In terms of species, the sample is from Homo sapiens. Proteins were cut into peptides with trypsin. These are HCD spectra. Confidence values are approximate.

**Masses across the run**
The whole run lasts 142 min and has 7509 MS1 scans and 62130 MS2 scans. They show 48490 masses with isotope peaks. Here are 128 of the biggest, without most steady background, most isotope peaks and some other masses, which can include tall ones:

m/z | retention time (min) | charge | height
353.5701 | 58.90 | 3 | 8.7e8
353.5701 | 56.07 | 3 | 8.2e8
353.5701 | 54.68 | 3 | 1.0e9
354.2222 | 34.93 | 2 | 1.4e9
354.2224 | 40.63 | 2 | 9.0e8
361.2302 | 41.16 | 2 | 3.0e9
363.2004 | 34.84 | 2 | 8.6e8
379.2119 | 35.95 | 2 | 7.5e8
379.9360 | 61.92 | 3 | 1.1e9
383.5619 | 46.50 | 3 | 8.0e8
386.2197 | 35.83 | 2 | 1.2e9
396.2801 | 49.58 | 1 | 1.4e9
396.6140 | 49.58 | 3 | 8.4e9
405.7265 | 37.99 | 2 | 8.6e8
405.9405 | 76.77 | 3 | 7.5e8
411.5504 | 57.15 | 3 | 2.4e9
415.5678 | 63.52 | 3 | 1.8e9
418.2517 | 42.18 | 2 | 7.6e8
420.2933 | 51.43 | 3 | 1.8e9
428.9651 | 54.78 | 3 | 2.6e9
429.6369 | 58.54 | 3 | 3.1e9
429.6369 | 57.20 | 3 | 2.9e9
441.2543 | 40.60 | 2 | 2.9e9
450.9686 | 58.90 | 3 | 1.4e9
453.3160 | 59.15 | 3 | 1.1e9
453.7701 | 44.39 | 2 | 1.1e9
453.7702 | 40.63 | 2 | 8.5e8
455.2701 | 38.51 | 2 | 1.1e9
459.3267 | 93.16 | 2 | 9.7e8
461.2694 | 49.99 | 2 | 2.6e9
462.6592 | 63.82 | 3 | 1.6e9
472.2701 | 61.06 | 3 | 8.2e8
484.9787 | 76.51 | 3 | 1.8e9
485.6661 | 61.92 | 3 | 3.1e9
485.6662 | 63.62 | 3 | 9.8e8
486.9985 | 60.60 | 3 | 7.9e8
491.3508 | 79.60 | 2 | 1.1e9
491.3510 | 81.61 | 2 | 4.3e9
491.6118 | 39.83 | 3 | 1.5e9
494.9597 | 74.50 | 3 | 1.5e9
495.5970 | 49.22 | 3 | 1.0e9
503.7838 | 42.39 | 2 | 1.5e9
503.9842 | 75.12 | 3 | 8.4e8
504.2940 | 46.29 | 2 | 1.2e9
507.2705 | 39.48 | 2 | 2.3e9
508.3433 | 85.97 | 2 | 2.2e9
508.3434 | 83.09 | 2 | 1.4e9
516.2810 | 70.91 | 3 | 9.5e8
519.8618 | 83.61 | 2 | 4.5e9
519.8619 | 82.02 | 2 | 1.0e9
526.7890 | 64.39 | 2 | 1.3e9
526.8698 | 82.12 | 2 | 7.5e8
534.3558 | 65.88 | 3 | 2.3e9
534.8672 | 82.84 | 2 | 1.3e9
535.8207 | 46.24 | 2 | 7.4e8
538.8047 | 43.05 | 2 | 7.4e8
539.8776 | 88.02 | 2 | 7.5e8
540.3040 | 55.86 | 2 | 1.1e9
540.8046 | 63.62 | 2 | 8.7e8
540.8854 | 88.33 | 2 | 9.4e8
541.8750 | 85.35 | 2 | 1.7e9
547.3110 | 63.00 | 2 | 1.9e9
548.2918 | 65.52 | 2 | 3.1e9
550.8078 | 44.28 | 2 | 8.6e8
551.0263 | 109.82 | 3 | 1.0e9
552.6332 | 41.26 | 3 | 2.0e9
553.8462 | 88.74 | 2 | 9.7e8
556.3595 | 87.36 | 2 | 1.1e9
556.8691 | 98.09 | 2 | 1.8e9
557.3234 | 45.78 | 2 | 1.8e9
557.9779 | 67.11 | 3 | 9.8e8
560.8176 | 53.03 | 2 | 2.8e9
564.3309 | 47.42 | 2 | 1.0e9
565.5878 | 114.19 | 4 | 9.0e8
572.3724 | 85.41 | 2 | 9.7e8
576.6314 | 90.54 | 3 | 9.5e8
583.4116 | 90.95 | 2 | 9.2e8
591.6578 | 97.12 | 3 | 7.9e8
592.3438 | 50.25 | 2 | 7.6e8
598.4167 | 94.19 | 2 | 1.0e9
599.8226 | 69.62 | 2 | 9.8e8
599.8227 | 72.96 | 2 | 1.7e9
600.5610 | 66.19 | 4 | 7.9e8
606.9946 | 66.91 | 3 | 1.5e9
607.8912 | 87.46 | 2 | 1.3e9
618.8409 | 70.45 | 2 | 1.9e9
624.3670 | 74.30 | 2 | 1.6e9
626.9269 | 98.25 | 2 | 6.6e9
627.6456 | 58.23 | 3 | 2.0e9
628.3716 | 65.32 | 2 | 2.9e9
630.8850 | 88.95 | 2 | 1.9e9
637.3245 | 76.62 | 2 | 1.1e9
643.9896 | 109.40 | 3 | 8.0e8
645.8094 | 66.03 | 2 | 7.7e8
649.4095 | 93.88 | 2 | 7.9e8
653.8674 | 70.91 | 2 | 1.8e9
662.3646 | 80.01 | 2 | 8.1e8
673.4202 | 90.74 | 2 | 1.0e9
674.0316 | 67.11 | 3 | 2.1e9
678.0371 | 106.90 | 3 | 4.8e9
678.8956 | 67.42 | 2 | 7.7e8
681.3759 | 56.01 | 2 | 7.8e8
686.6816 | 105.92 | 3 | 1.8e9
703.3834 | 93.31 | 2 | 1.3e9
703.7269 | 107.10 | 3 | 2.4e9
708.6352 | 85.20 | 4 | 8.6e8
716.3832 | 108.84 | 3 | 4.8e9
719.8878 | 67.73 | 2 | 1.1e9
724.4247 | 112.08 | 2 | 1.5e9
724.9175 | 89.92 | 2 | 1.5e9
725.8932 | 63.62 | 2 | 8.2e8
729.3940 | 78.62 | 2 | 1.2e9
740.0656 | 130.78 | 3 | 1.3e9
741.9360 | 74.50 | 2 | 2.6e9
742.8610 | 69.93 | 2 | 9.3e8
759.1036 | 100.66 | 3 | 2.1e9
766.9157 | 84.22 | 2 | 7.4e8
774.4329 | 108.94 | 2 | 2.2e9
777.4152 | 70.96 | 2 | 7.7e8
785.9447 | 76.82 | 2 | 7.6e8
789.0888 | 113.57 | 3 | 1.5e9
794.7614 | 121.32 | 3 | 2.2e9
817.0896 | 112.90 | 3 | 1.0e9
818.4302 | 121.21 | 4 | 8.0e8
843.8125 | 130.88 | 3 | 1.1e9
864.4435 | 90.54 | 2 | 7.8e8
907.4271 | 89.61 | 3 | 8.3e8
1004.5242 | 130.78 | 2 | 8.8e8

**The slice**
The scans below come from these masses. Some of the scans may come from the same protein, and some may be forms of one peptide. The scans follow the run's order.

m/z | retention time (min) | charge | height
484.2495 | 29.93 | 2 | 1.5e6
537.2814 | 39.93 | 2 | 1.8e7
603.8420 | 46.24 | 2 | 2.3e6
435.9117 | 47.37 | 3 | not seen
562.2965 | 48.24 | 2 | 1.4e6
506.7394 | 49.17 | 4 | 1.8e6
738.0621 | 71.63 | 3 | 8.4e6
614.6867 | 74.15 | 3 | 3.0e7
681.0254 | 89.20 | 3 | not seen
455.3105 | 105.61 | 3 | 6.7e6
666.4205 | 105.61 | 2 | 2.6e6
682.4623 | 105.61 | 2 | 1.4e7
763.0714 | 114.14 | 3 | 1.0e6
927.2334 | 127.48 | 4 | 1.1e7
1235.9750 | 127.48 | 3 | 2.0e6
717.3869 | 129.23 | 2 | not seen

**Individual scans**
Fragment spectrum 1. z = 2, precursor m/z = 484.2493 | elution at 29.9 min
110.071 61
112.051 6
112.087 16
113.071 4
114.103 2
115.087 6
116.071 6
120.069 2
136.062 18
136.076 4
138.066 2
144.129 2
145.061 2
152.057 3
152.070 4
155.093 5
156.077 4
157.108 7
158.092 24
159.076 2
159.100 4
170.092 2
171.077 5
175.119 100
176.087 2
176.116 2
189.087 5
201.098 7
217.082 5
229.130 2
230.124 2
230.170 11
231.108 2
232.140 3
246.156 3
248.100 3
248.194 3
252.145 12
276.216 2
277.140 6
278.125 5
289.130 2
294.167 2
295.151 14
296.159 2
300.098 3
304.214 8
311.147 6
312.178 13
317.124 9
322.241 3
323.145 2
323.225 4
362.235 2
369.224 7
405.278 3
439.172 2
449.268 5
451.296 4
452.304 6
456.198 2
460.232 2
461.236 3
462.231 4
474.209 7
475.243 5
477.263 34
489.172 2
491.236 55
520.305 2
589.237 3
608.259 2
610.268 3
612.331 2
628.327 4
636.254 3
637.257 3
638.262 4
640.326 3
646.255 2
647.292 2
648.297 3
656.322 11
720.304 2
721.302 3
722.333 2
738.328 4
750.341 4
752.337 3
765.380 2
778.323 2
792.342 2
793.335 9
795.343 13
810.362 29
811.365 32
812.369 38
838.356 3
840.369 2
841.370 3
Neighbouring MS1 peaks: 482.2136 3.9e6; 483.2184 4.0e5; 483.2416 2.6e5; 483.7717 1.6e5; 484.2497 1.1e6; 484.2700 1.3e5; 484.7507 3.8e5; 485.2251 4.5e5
Fragment matches: 175.12 y1 +R; 246.16 y2 +A; 491.24 y5 +MGG; 362.24 b1 +[TMTpro]-G; 477.26 b2 +D; 157.11 y1-18; 158.09 y1-17; 229.13 y2-17; 474.21 y5-17; 589.24 y6-17; 449.27 a2; 475.24 precursor-18^2; 317.12 int(MGGA); 112.09 imm. R-17
Top hit: [TMTpro]-GDMGGAR
Confidence: 0.30

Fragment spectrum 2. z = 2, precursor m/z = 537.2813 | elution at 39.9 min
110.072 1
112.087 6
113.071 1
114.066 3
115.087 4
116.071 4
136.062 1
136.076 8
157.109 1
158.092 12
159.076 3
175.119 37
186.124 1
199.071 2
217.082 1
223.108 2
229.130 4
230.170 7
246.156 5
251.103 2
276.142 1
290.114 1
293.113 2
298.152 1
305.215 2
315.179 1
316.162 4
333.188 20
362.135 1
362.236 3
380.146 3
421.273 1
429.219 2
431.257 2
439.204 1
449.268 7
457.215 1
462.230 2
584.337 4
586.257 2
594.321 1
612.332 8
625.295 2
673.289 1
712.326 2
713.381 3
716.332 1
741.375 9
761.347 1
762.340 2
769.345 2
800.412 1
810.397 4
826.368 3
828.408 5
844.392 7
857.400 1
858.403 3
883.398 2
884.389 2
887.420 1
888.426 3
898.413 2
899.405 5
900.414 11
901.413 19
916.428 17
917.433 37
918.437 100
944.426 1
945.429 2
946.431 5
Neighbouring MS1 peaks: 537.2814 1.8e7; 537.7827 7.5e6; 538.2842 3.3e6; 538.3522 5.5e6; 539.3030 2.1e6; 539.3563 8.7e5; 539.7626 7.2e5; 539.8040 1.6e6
Fragment matches: 175.12 y1 +R; 246.16 y2 +A; 333.19 y3 +S; 462.23 y4 +E; 625.30 y5 +Y; 712.33 y6 +S; 362.24 b1 +[TMTpro]-G; 449.27 b2 +S; 612.33 b3 +Y; 741.38 b4 +E; 828.41 b5 +S; 157.11 y1-18; 158.09 y1-17; 229.13 y2-17; 315.18 y3-18; 316.16 y3-17; 223.11 y4-17^2; 431.26 b2-18; 594.32 b3-18; 810.40 b5-18; 421.27 a2; 584.34 a3; 713.38 a4; 800.41 a5; 362.14 int(SYE-18); 380.15 int(SYE); 112.09 imm. R-17; 136.08 imm. Y; 305.22 whole tag
Top hit: [TMTpro]-GSYESAR
Confidence: 0.99

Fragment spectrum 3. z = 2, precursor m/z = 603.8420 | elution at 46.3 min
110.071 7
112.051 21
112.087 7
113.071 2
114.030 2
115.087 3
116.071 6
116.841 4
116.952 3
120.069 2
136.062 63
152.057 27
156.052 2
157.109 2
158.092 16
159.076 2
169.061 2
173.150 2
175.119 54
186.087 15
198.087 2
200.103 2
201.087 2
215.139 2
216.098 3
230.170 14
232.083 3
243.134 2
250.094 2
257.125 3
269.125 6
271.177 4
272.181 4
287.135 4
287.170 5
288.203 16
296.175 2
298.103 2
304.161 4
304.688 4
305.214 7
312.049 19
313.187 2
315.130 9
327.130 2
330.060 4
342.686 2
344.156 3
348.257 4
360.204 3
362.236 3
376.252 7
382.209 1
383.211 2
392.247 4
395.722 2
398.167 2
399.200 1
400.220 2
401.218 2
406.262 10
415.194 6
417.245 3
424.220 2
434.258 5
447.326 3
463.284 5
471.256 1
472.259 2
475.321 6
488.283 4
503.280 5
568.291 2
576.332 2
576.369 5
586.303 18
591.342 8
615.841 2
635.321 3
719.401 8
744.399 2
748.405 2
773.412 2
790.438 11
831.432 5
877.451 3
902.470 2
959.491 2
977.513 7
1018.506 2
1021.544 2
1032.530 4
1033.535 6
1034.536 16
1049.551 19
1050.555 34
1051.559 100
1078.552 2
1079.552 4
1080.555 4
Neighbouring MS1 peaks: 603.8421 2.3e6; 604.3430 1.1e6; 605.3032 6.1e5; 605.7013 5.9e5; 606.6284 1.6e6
Fragment matches: 175.12 y1 +R; 304.16 y2 +E; 417.25 y3 +I; 488.28 y4 +A; 744.40 y6 +QQ; 831.43 y7 +S; 376.25 b1 +[TMTpro]-A; 463.28 b2 +S; 591.34 b3 +Q; 719.40 b4 +Q; 790.44 b5 +A; 157.11 y1-18; 158.09 y1-17; 287.14 y2-17; 400.22 y3-17; 471.26 y4-17; 773.41 b5-17; 348.26 a1; 112.09 imm. R-17; 305.21 whole tag
Top hit: [TMTpro]-ASQQAIER
Confidence: 0.99

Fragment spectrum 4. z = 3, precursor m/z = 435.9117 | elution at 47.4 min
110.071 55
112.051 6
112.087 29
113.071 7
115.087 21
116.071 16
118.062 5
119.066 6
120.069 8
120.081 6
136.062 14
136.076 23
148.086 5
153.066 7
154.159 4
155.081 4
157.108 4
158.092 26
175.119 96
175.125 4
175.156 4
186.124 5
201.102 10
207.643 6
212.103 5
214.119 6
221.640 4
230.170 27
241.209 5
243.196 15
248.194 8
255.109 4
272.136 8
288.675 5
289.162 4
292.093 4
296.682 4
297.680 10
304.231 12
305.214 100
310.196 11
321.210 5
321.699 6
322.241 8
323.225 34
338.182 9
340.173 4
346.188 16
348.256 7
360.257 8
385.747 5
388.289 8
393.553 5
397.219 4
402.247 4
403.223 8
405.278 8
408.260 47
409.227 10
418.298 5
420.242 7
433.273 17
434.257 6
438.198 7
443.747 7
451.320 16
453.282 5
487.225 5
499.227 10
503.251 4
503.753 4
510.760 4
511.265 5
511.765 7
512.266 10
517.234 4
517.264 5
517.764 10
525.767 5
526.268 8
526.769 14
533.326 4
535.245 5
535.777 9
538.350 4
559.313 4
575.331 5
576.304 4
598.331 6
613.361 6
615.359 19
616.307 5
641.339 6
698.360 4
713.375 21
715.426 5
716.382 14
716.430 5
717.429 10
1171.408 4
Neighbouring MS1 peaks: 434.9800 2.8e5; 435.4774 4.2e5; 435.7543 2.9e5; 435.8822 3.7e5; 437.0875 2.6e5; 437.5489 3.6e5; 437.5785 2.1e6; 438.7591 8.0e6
Fragment matches: no ion series assigned
Top hit: unassigned

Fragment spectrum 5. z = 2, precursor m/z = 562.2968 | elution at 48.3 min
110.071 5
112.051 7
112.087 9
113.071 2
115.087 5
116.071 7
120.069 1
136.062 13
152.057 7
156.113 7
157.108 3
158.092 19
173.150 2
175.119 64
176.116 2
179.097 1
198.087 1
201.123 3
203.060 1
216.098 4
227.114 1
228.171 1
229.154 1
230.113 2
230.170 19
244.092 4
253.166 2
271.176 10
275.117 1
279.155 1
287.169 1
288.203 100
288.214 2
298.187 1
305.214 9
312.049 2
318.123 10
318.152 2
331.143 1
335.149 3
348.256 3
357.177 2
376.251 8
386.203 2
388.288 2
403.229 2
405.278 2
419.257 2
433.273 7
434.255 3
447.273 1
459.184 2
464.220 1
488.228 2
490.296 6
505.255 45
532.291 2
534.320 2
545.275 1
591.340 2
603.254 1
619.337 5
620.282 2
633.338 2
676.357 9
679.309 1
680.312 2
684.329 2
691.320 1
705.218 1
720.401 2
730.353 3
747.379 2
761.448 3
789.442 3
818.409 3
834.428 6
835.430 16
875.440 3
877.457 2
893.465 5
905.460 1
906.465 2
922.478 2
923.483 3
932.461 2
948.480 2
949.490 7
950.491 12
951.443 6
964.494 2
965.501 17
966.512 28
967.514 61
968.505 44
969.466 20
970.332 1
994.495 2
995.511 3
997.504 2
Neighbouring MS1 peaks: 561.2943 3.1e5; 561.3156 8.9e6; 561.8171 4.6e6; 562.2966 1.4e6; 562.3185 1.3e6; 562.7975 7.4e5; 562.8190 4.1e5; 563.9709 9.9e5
Fragment matches: 175.12 y1 +R; 335.15 y2 +C[Carbamidomethyl]; 505.26 y4 +GL; 620.28 y5 +D; 691.32 y6 +A; 433.27 b1 +[TMTpro]-Q; 619.34 b3 +AD; 676.36 b4 +G; 789.44 b5 +L; 157.11 y1-18; 158.09 y1-17; 318.12 y2-17; 488.23 y4-17; 603.25 y5-17; 405.28 a1; 591.34 a3; 761.45 a5; 244.09 int(ADG); 331.14 int(GLC[Carbamidomethyl]); 357.18 int(ADGL); 112.09 imm. R-17; 305.21 whole tag
Top hit: [TMTpro]-QADGLC[Carbamidomethyl]R
Confidence: 0.99

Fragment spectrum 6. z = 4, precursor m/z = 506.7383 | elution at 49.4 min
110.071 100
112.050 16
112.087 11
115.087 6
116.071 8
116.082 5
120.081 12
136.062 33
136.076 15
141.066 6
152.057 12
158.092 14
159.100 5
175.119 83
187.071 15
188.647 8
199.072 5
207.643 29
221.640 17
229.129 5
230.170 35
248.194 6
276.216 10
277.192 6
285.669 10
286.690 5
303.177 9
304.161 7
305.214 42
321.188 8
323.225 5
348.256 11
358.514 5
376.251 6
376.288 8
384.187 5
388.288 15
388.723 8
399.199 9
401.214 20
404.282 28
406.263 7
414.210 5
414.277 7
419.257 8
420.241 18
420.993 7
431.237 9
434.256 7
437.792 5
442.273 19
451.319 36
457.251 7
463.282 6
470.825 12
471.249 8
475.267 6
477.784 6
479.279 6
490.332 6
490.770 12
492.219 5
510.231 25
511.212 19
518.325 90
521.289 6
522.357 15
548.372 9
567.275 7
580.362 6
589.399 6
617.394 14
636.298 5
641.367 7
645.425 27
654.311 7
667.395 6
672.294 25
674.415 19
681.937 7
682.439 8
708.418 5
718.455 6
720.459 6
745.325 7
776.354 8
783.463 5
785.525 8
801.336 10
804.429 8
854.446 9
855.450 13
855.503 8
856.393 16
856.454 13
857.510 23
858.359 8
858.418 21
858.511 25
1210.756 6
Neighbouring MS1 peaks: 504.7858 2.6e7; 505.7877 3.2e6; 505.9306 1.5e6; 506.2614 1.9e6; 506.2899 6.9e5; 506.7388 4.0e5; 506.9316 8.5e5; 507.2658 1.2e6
Fragment matches: 175.12 y1 +R; 303.18 y3 +GA; 431.24 y4 +Q; 776.35 y7 +SEE; 442.27 b1 +[TMTpro]-H; 221.64 b1^2; 285.67 b3^2 +AG; 641.37 b4 +A; 321.19 b4^2; 804.43 b5 +Y; 471.25 b6^2 +H; 158.09 y1-17; 229.13 y2-17; 414.21 y4-17; 672.29 y6-17; 414.28 a1; 110.07 imm. H; 112.09 imm. R-17; 120.08 imm. F; 136.08 imm. Y; 305.21 whole tag
Top hit: [TMTpro]-HAGAYHC[Carbamidomethyl]FSEEQGAR
Confidence: 0.99

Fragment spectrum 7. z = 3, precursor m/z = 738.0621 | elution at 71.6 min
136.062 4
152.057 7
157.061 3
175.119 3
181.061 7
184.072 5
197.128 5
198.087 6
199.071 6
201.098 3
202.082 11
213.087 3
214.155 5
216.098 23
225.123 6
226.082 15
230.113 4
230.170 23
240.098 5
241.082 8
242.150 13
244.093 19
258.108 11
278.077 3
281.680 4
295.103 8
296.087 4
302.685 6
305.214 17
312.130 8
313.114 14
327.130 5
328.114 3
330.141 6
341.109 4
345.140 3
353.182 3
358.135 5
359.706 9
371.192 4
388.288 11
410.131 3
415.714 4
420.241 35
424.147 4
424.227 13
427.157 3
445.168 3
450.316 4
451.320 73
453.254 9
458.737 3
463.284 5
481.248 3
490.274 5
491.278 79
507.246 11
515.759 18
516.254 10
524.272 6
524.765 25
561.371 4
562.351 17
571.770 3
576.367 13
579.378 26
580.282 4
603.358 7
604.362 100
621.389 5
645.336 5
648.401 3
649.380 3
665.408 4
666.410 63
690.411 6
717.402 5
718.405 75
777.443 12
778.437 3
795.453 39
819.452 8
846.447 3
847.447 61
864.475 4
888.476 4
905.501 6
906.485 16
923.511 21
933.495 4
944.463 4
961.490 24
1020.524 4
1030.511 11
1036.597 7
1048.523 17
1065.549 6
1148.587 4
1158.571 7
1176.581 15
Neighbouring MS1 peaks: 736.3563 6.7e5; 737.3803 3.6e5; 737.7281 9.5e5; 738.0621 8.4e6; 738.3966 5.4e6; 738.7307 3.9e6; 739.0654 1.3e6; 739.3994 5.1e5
Fragment matches: 451.32 y1 +K[TMTpro]; 579.38 y2 +Q; 666.41 y3 +S; 795.45 y4 +E; 923.51 y5 +Q; 1036.60 y6 +L; 420.24 b1 +[TMTpro]-D; 491.28 b2 +A; 604.36 b3 +L; 718.41 b4 +N; 847.45 b5 +E; 961.49 b6 +N; 1048.52 b7 +S; 1176.58 b8 +Q; 561.37 y2-18; 562.35 y2-17; 281.68 y2-17^2; 648.40 y3-18; 649.38 y3-17; 777.44 y4-18; 905.50 y5-18; 906.49 y5-17; 453.25 y5-18^2; 944.46 b6-17; 1030.51 b7-18; 1158.57 b8-18; 463.28 a2; 576.37 a3; 690.41 a4; 819.45 a5; 933.50 a6; 1020.52 a7; 1148.59 a8; 184.07 int(NS-18); 198.09 int(SQ-18); 202.08 int(NS); 214.16 int(QL-28); 216.10 int(SQ); 226.08 int(NE-18); 230.11 int(QE-28); 240.10 int(QE-18); 242.15 int(QL); 244.09 int(NE); 258.11 int(QE); 312.13 int(NSQ-18); 327.13 int(QES-18); 330.14 int(NSQ); 345.14 int(QES); 353.18 int(LQE-18); 358.14 int(NEN); 371.19 int(LQE); 445.17 int(NENS); 305.21 whole tag
Top hit: [TMTpro]-DALNENSQLQESQK[TMTpro]
Confidence: 0.99

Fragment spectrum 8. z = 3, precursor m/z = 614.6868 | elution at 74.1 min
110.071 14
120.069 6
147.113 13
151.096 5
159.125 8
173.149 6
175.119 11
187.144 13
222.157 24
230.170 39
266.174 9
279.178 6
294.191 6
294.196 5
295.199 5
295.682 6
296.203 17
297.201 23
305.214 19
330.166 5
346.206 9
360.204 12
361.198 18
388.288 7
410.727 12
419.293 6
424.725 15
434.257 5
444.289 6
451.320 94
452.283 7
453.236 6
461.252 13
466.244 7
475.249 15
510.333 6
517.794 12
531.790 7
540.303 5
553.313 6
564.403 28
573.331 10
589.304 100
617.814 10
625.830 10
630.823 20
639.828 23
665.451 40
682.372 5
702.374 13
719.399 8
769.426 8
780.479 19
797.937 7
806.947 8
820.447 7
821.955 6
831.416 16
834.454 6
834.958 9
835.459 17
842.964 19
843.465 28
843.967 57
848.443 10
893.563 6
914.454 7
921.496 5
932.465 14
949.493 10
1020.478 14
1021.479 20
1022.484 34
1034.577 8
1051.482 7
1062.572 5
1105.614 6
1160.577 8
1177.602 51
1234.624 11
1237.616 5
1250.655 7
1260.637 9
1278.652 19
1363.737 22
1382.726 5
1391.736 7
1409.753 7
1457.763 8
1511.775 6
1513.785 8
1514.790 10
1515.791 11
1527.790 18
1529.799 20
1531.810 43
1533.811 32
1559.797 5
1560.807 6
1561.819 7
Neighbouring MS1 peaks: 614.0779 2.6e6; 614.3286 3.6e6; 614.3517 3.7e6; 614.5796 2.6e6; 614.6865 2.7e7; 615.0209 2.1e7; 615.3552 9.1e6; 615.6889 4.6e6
Fragment matches: 451.32 y1 +K[TMTpro]; 564.40 y2 +I; 665.45 y3 +T; 780.48 y4 +D; 893.56 y5 +L; 461.25 y9^3; 295.68 b2^2 +[TMTpro]-RE; 719.40 b3 +E; 360.20 b3^2; 848.44 b4 +E; 424.73 b4^2; 949.49 b5 +T; 475.25 b5^2; 1062.57 b6 +L; 531.79 b6^2; 1177.60 b7 +D; 589.30 b7^2; 1278.65 b8 +T; 639.83 b8^2; 1391.74 b9 +I; 1363.74 y9-18; 682.37 y9-18^2; 573.33 b2-17; 702.37 b3-17; 831.42 b4-17; 932.47 b5-17; 466.24 b5-18^2; 1160.58 b7-17; 1260.64 b8-18; 630.82 b8-18^2; 820.45 a4; 921.50 a5; 1034.58 a6; 1250.66 a8; 330.17 int(TLD); 305.21 whole tag
Top hit: [TMTpro]-REEETLDTIK[TMTpro]
Confidence: 0.99

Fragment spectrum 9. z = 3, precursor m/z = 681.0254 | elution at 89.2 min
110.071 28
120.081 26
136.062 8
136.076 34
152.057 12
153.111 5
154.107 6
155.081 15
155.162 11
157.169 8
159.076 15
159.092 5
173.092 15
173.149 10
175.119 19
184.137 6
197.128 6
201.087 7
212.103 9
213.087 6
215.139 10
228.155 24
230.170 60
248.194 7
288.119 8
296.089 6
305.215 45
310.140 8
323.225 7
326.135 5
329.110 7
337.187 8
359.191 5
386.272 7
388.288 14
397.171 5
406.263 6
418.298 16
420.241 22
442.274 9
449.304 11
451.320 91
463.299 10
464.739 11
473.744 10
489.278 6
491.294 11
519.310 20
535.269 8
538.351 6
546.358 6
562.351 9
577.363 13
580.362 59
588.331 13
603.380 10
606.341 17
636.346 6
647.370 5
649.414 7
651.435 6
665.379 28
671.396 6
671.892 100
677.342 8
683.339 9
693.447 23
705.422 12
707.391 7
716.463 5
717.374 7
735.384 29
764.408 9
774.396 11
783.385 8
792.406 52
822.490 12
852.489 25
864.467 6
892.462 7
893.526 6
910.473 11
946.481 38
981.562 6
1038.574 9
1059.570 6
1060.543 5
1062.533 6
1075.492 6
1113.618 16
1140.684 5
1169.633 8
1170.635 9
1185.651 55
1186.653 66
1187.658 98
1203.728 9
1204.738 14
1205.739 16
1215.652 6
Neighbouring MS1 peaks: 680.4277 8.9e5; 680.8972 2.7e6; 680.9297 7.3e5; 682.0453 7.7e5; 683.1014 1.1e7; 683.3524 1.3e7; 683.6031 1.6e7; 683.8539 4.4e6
Fragment matches: no ion series assigned
Top hit: unassigned

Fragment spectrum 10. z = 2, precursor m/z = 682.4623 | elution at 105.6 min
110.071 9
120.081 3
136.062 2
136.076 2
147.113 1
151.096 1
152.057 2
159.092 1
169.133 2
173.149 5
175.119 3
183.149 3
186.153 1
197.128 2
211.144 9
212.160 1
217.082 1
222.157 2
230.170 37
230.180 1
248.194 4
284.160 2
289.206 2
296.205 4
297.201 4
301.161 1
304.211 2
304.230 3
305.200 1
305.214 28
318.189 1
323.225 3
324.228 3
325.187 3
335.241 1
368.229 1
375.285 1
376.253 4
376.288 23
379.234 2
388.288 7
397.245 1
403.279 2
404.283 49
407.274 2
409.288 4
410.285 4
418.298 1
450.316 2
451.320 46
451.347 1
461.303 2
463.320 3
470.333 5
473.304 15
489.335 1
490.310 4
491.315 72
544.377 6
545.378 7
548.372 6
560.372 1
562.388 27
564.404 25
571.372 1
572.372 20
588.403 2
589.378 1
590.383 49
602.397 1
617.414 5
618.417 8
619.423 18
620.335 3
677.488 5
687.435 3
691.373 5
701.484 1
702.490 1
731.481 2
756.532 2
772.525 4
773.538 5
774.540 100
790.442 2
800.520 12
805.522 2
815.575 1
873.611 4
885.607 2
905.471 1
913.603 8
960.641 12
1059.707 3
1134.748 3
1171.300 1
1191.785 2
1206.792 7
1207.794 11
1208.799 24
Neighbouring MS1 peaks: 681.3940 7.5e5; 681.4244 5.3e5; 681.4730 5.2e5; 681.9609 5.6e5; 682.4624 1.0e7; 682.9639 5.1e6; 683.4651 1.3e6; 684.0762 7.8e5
Fragment matches: 451.32 y1 +K[TMTpro]; 564.40 y2 +L; 677.49 y3 +L; 774.54 y4 +P; 873.61 y5 +V; 960.64 y6 +S; 404.28 b1 +[TMTpro]-V; 491.32 b2 +S; 590.38 b3 +V; 687.44 b4 +P; 800.52 b5 +L; 913.60 b6 +L; 756.53 y4-18; 473.30 b2-18; 572.37 b3-18; 376.29 a1; 463.32 a2; 562.39 a3; 772.53 a5; 885.61 a6; 169.13 int(VP-28); 183.15 int(PL-28); 197.13 int(VP); 211.14 int(PL); 284.16 int(SVP); 324.23 int(PLL); 397.25 int(SVPL); 305.21 whole tag
Top hit: [TMTpro]-VSVPLLK[TMTpro]
Confidence: 0.99

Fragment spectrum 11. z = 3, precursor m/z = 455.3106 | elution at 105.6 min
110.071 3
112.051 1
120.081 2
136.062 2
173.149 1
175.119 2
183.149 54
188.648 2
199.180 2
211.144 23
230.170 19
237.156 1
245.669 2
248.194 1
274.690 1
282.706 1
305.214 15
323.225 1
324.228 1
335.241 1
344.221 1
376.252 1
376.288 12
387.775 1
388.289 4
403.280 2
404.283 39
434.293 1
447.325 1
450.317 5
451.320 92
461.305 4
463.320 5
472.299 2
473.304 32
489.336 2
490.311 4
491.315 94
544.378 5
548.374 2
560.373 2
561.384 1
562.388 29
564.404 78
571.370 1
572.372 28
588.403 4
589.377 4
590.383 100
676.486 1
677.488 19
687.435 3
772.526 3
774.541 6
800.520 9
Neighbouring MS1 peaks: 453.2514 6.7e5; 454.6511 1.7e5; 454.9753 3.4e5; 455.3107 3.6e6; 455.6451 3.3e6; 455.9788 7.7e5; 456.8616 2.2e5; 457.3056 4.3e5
Same neutral mass as scan 10, in a different charge state and at about the same time. The peaks in common include scan 10's b2, b3, b4, b5, y1, y2, y3 and y4.
Fragment matches: 451.32 y1 +K[TMTpro]; 564.40 y2 +L; 282.71 y2^2; 677.49 y3 +L; 774.54 y4 +P; 387.78 y4^2; 404.28 b1 +[TMTpro]-V; 491.32 b2 +S; 590.38 b3 +V; 687.44 b4 +P; 800.52 b5 +L; 434.29 y1-17; 473.30 b2-18; 572.37 b3-18; 376.29 a1; 463.32 a2; 562.39 a3; 772.53 a5; 183.15 int(PL-28); 211.14 int(PL); 324.23 int(PLL); 305.21 whole tag
Top hit: [TMTpro]-VSVPLLK[TMTpro]
Confidence: 0.99

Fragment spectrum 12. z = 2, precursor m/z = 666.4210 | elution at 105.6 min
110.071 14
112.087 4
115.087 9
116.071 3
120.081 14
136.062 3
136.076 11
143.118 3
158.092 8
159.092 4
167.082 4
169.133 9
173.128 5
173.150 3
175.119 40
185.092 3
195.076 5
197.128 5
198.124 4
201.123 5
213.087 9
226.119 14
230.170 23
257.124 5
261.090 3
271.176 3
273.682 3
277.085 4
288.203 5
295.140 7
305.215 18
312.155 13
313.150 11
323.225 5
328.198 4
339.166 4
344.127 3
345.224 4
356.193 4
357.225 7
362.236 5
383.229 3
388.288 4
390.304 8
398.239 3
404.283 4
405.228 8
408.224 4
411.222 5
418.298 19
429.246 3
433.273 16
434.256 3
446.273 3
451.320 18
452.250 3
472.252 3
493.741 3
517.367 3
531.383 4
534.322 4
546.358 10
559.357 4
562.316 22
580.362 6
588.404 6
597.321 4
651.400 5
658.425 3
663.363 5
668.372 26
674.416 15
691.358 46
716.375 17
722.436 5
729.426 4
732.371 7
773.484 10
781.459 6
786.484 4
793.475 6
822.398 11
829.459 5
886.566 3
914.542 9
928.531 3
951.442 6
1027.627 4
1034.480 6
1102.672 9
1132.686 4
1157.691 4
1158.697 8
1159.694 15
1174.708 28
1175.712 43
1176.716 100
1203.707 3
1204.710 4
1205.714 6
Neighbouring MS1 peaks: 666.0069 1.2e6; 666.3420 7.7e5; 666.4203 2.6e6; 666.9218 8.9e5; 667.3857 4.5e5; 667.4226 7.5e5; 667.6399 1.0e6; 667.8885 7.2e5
Fragment matches: 175.12 y1 +R; 288.20 y2 +L; 345.22 y3 +G; 446.27 y4 +T; 559.36 y5 +L; 658.43 y6 +V; 786.48 y7 +Q; 914.54 y8 +Q; 418.30 b1 +[TMTpro]-L; 546.36 b2 +Q; 674.42 b3 +Q; 773.48 b4 +V; 886.57 b5 +L; 158.09 y1-17; 271.18 y2-17; 328.20 y3-17; 429.25 y4-17; 390.30 a1; 112.09 imm. R-17; 305.22 whole tag
Top hit: [TMTpro]-LQQVLTGLR
Confidence: 0.99

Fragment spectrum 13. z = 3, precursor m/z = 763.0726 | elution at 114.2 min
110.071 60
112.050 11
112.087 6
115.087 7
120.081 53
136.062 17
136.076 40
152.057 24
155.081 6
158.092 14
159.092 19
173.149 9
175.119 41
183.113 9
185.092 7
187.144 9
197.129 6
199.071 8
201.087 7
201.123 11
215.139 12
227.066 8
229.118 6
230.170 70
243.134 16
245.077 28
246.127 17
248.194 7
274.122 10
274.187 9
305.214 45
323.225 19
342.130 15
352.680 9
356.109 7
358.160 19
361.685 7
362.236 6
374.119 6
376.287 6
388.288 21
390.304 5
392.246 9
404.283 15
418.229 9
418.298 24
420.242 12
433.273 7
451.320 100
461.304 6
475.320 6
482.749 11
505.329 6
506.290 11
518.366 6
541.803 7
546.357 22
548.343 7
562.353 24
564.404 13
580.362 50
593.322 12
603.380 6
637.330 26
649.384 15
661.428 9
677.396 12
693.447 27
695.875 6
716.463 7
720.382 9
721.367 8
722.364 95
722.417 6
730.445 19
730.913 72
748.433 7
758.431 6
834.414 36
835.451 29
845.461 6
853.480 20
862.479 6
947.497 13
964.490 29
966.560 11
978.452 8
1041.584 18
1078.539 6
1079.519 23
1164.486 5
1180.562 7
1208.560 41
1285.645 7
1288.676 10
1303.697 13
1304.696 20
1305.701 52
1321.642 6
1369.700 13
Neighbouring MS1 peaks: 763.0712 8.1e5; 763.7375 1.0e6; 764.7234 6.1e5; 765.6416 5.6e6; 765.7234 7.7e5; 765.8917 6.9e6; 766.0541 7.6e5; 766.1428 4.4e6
Fragment matches: 451.32 y1 +K[TMTpro]; 580.36 y2 +E; 693.45 y3 +L; 853.48 y4 +C[Carbamidomethyl]; 966.56 y5 +L; 392.25 b1 +[TMTpro]-S; 506.29 b2 +N; 593.32 b3 +S; 722.36 b4 +E; 835.45 b5 +L; 964.49 b6 +E; 1079.52 b7 +D; 1208.56 b8 +E; 1321.64 b9 +I; 562.35 y2-18; 1305.70 y8-18; 1180.56 a8; 356.11 int(EDE-18); 358.16 int(LED); 374.12 int(EDE); 305.21 whole tag
Top hit: [TMTpro]-SNSELEDEILC[Carbamidomethyl]LEK[TMTpro]
Confidence: 0.99

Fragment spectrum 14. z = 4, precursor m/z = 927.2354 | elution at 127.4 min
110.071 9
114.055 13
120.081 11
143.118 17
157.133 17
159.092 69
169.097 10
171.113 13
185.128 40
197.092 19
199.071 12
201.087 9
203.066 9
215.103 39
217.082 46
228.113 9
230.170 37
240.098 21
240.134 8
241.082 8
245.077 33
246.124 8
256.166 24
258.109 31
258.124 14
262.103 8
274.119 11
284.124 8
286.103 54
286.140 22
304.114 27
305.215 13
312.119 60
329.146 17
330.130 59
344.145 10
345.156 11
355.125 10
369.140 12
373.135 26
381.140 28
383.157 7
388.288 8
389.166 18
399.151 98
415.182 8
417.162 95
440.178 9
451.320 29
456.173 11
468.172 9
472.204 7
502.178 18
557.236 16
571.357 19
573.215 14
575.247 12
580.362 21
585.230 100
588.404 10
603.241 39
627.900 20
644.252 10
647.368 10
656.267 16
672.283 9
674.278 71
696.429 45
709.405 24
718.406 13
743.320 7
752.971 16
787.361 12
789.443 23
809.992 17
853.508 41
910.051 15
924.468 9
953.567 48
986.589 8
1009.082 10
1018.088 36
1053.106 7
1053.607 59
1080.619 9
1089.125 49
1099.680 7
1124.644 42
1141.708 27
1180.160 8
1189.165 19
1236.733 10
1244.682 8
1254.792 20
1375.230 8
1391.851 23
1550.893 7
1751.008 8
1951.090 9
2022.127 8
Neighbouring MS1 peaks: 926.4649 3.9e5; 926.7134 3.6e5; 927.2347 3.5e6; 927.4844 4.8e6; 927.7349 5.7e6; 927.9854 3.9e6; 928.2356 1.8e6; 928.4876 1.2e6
Fragment matches: 451.32 y1 +K[TMTpro]; 580.36 y2 +E; 709.41 y3 +E; 1141.71 y4 +K[TMTpro]; 571.36 y4^2; 1254.79 y5 +L; 627.90 y5^2; 1391.85 y6 +H; 696.43 y6^2; 752.97 y7^2 +L; 809.99 y8^2 +N; 853.51 y9^2 +S; 910.05 y10^2 +L; 953.57 y11^2 +S; 1018.09 y12^2 +E; 1053.61 y13^2 +A; 1089.13 y14^2 +A; 1124.64 y15^2 +A; 1189.17 y16^2 +E; 1375.23 y19^2 +DEQ; 114.06 b1 +[Acetyl]-A; 215.10 b2 +T; 330.13 b3 +D; 417.16 b4 +S; 603.24 b5 +W; 674.28 b6 +A; 787.36 b7 +L; 1009.08 y12-18^2; 1080.62 y14-17^2; 1180.16 y16-18^2; 1244.68 y17-17^2; 197.09 b2-18; 312.12 b3-18; 399.15 b4-18; 585.23 b5-18; 656.27 b6-18; 389.17 a4; 575.25 a5; 143.12 int(AV-28); 157.13 int(AL-28); 171.11 int(AV); 185.13 int(AL); 199.07 int(TD-18); 201.09 int(EA); 203.07 int(DS); 217.08 int(TD); 240.10 int(EQ-18); 245.08 int(DE); 246.12 int(SW-28); 256.17 int(ALA); 258.11 int(EQ); 258.12 int(WA); 274.12 int(SW); 286.10 int(TDS-18); 286.14 int(AVD); 304.11 int(TDS); 329.15 int(QEA); 344.15 int(VDE); 345.16 int(SWA); 355.13 int(DEQ-18); 373.14 int(DEQ); 415.18 int(AVDE); 472.20 int(VDEQ); 502.18 int(DEQE); 110.07 imm. H; 159.09 imm. W; 305.22 whole tag
Top hit: [Acetyl]-ATDSWALAVDEQEAAAESLSNLHLK[TMTpro]EEK[TMTpro]
Confidence: 0.99

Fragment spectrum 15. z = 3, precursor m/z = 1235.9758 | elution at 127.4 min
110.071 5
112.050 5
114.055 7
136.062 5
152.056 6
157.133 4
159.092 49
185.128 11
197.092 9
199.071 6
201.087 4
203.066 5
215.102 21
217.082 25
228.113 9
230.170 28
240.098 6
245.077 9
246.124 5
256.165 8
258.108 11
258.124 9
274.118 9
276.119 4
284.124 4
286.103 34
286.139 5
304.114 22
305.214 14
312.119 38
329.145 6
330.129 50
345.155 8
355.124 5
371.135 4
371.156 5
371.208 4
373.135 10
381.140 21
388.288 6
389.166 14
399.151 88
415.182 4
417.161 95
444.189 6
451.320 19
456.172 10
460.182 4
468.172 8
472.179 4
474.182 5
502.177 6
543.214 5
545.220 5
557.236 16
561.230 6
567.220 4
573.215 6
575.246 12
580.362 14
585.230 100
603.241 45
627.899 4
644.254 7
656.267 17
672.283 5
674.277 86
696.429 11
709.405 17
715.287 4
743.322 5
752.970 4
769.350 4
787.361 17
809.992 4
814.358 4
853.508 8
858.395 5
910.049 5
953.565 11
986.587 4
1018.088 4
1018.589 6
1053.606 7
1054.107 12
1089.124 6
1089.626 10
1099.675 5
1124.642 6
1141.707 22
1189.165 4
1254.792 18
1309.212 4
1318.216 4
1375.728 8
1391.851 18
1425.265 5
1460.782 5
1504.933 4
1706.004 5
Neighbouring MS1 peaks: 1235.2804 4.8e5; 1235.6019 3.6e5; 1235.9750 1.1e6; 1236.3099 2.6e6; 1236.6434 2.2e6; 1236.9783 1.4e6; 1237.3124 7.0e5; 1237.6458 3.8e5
Same neutral mass as scan 14, in a different charge state and at about the same time. Shared peaks include scan 14's y9^2, y10^2, y11^2, y12^2, y13^2, y14^2, y15^2 and y16^2.
Fragment matches: 451.32 y1 +K[TMTpro]; 580.36 y2 +E; 709.41 y3 +E; 1141.71 y4 +K[TMTpro]; 1254.79 y5 +L; 627.90 y5^2; 1391.85 y6 +H; 696.43 y6^2; 1504.93 y7 +L; 752.97 y7^2; 809.99 y8^2 +N; 1706.00 y9 +S; 853.51 y9^2; 910.05 y10^2 +L; 953.57 y11^2 +S; 1018.09 y12^2 +E; 1053.61 y13^2 +A; 1089.12 y14^2 +A; 1124.64 y15^2 +A; 1189.17 y16^2 +E; 114.06 b1 +[Acetyl]-A; 215.10 b2 +T; 330.13 b3 +D; 417.16 b4 +S; 603.24 b5 +W; 674.28 b6 +A; 787.36 b7 +L; 858.40 b8 +A; 1309.21 y18-17^2; 197.09 b2-18; 312.12 b3-18; 399.15 b4-18; 585.23 b5-18; 656.27 b6-18; 769.35 b7-18; 389.17 a4; 575.25 a5; 157.13 int(AL-28); 185.13 int(AL); 199.07 int(TD-18); 201.09 int(EA); 203.07 int(DS); 217.08 int(TD); 240.10 int(EQ-18); 245.08 int(DE); 246.12 int(SW-28); 256.17 int(ALA); 258.11 int(EQ); 258.12 int(WA); 274.12 int(SW); 286.10 int(TDS-18); 286.14 int(AVD); 304.11 int(TDS); 329.15 int(QEA); 345.16 int(SWA); 355.12 int(DEQ-18); 371.21 int(WAL); 373.14 int(DEQ); 415.18 int(AVDE); 460.18 int(DSWA); 502.18 int(DEQE); 110.07 imm. H; 159.09 imm. W; 305.21 whole tag; 1018.59 y12^2+i; 1054.11 y13^2+i; 1089.63 y14^2+i
Top hit: [Acetyl]-ATDSWALAVDEQEAAAESLSNLHLK[TMTpro]EEK[TMTpro]
Confidence: 0.99

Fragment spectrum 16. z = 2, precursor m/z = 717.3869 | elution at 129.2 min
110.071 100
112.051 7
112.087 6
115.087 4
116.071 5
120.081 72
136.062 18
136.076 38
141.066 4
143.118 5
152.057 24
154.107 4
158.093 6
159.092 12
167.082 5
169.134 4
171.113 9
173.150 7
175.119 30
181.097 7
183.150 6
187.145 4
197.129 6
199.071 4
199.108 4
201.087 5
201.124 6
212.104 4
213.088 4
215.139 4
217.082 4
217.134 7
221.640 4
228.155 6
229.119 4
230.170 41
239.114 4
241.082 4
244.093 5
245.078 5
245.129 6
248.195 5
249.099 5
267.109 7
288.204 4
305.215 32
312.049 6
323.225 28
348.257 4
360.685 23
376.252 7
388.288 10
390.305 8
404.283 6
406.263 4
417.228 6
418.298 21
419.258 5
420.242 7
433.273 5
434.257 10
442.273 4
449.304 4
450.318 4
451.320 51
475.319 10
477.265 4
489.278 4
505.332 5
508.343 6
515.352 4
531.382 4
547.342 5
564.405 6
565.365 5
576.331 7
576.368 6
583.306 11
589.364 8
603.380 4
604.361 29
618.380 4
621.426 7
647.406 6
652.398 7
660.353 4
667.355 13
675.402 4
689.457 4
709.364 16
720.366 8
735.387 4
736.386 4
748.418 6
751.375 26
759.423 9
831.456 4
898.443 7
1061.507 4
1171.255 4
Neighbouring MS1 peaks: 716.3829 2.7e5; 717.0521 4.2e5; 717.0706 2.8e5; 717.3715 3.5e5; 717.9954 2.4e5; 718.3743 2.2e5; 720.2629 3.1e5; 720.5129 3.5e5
Fragment matches: no ion series assigned
Top hit: unassigned

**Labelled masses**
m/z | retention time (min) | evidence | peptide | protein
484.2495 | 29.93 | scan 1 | [TMTpro]-GDMGGAR (only a guess) | SEMA4C, if the peptide is right
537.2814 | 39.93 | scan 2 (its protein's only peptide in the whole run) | [TMTpro]-GSYESAR | WNT5A (rests on one peptide)
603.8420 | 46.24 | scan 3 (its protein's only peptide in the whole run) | [TMTpro]-ASQQAIER | DLG5 (rests on one peptide)
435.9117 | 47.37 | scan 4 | unknown | -
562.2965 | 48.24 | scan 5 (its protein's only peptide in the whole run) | [TMTpro]-QADGLC[Carbamidomethyl]R | LYN (rests on one peptide)
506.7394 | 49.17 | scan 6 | [TMTpro]-HAGAYHC[Carbamidomethyl]FSEEQGAR | SEMA4C
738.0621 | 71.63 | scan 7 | [TMTpro]-DALNENSQLQESQK[TMTpro] | MIA2
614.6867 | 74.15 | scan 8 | [TMTpro]-REEETLDTIK[TMTpro] | DDX19B (or a close relative)
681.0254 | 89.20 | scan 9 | unknown | -
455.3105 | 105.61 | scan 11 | [TMTpro]-VSVPLLK[TMTpro] | TBCD
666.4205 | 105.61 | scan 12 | [TMTpro]-LQQVLTGLR | TBCD
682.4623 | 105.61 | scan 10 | [TMTpro]-VSVPLLK[TMTpro] | TBCD
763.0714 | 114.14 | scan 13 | [TMTpro]-SNSELEDEILC[Carbamidomethyl]LEK[TMTpro] | MIA2 (or a close relative)
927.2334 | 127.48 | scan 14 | [Acetyl]-ATDSWALAVDEQEAAAESLSNLHLK[TMTpro]EEK[TMTpro] | DDX19B
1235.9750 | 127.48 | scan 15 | [Acetyl]-ATDSWALAVDEQEAAAESLSNLHLK[TMTpro]EEK[TMTpro] | DDX19B
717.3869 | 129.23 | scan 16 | unknown | -

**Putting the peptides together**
- Scans 7 and 13: 2 peptides of Melanoma inhibitory activity protein 2 (MIA2, Q96PC5). These scans cover residues 745-758 and 818-831 of its 1412 residues. 1 of the peptides could also come from a close relative.
- Scans 8, 14 and 15: 2 peptides of ATP-dependent RNA helicase DDX19B (DDX19B, Q9UMR2). These scans cover residues 2-29 and 299-308 of its 479 residues. 1 of the peptides could also come from a close relative.
- Scans 10, 11 and 12: 2 peptides of Tubulin-specific chaperone D (TBCD, Q9BTW9). These scans cover residues 791-799 and 1039-1045 of its 1192 residues.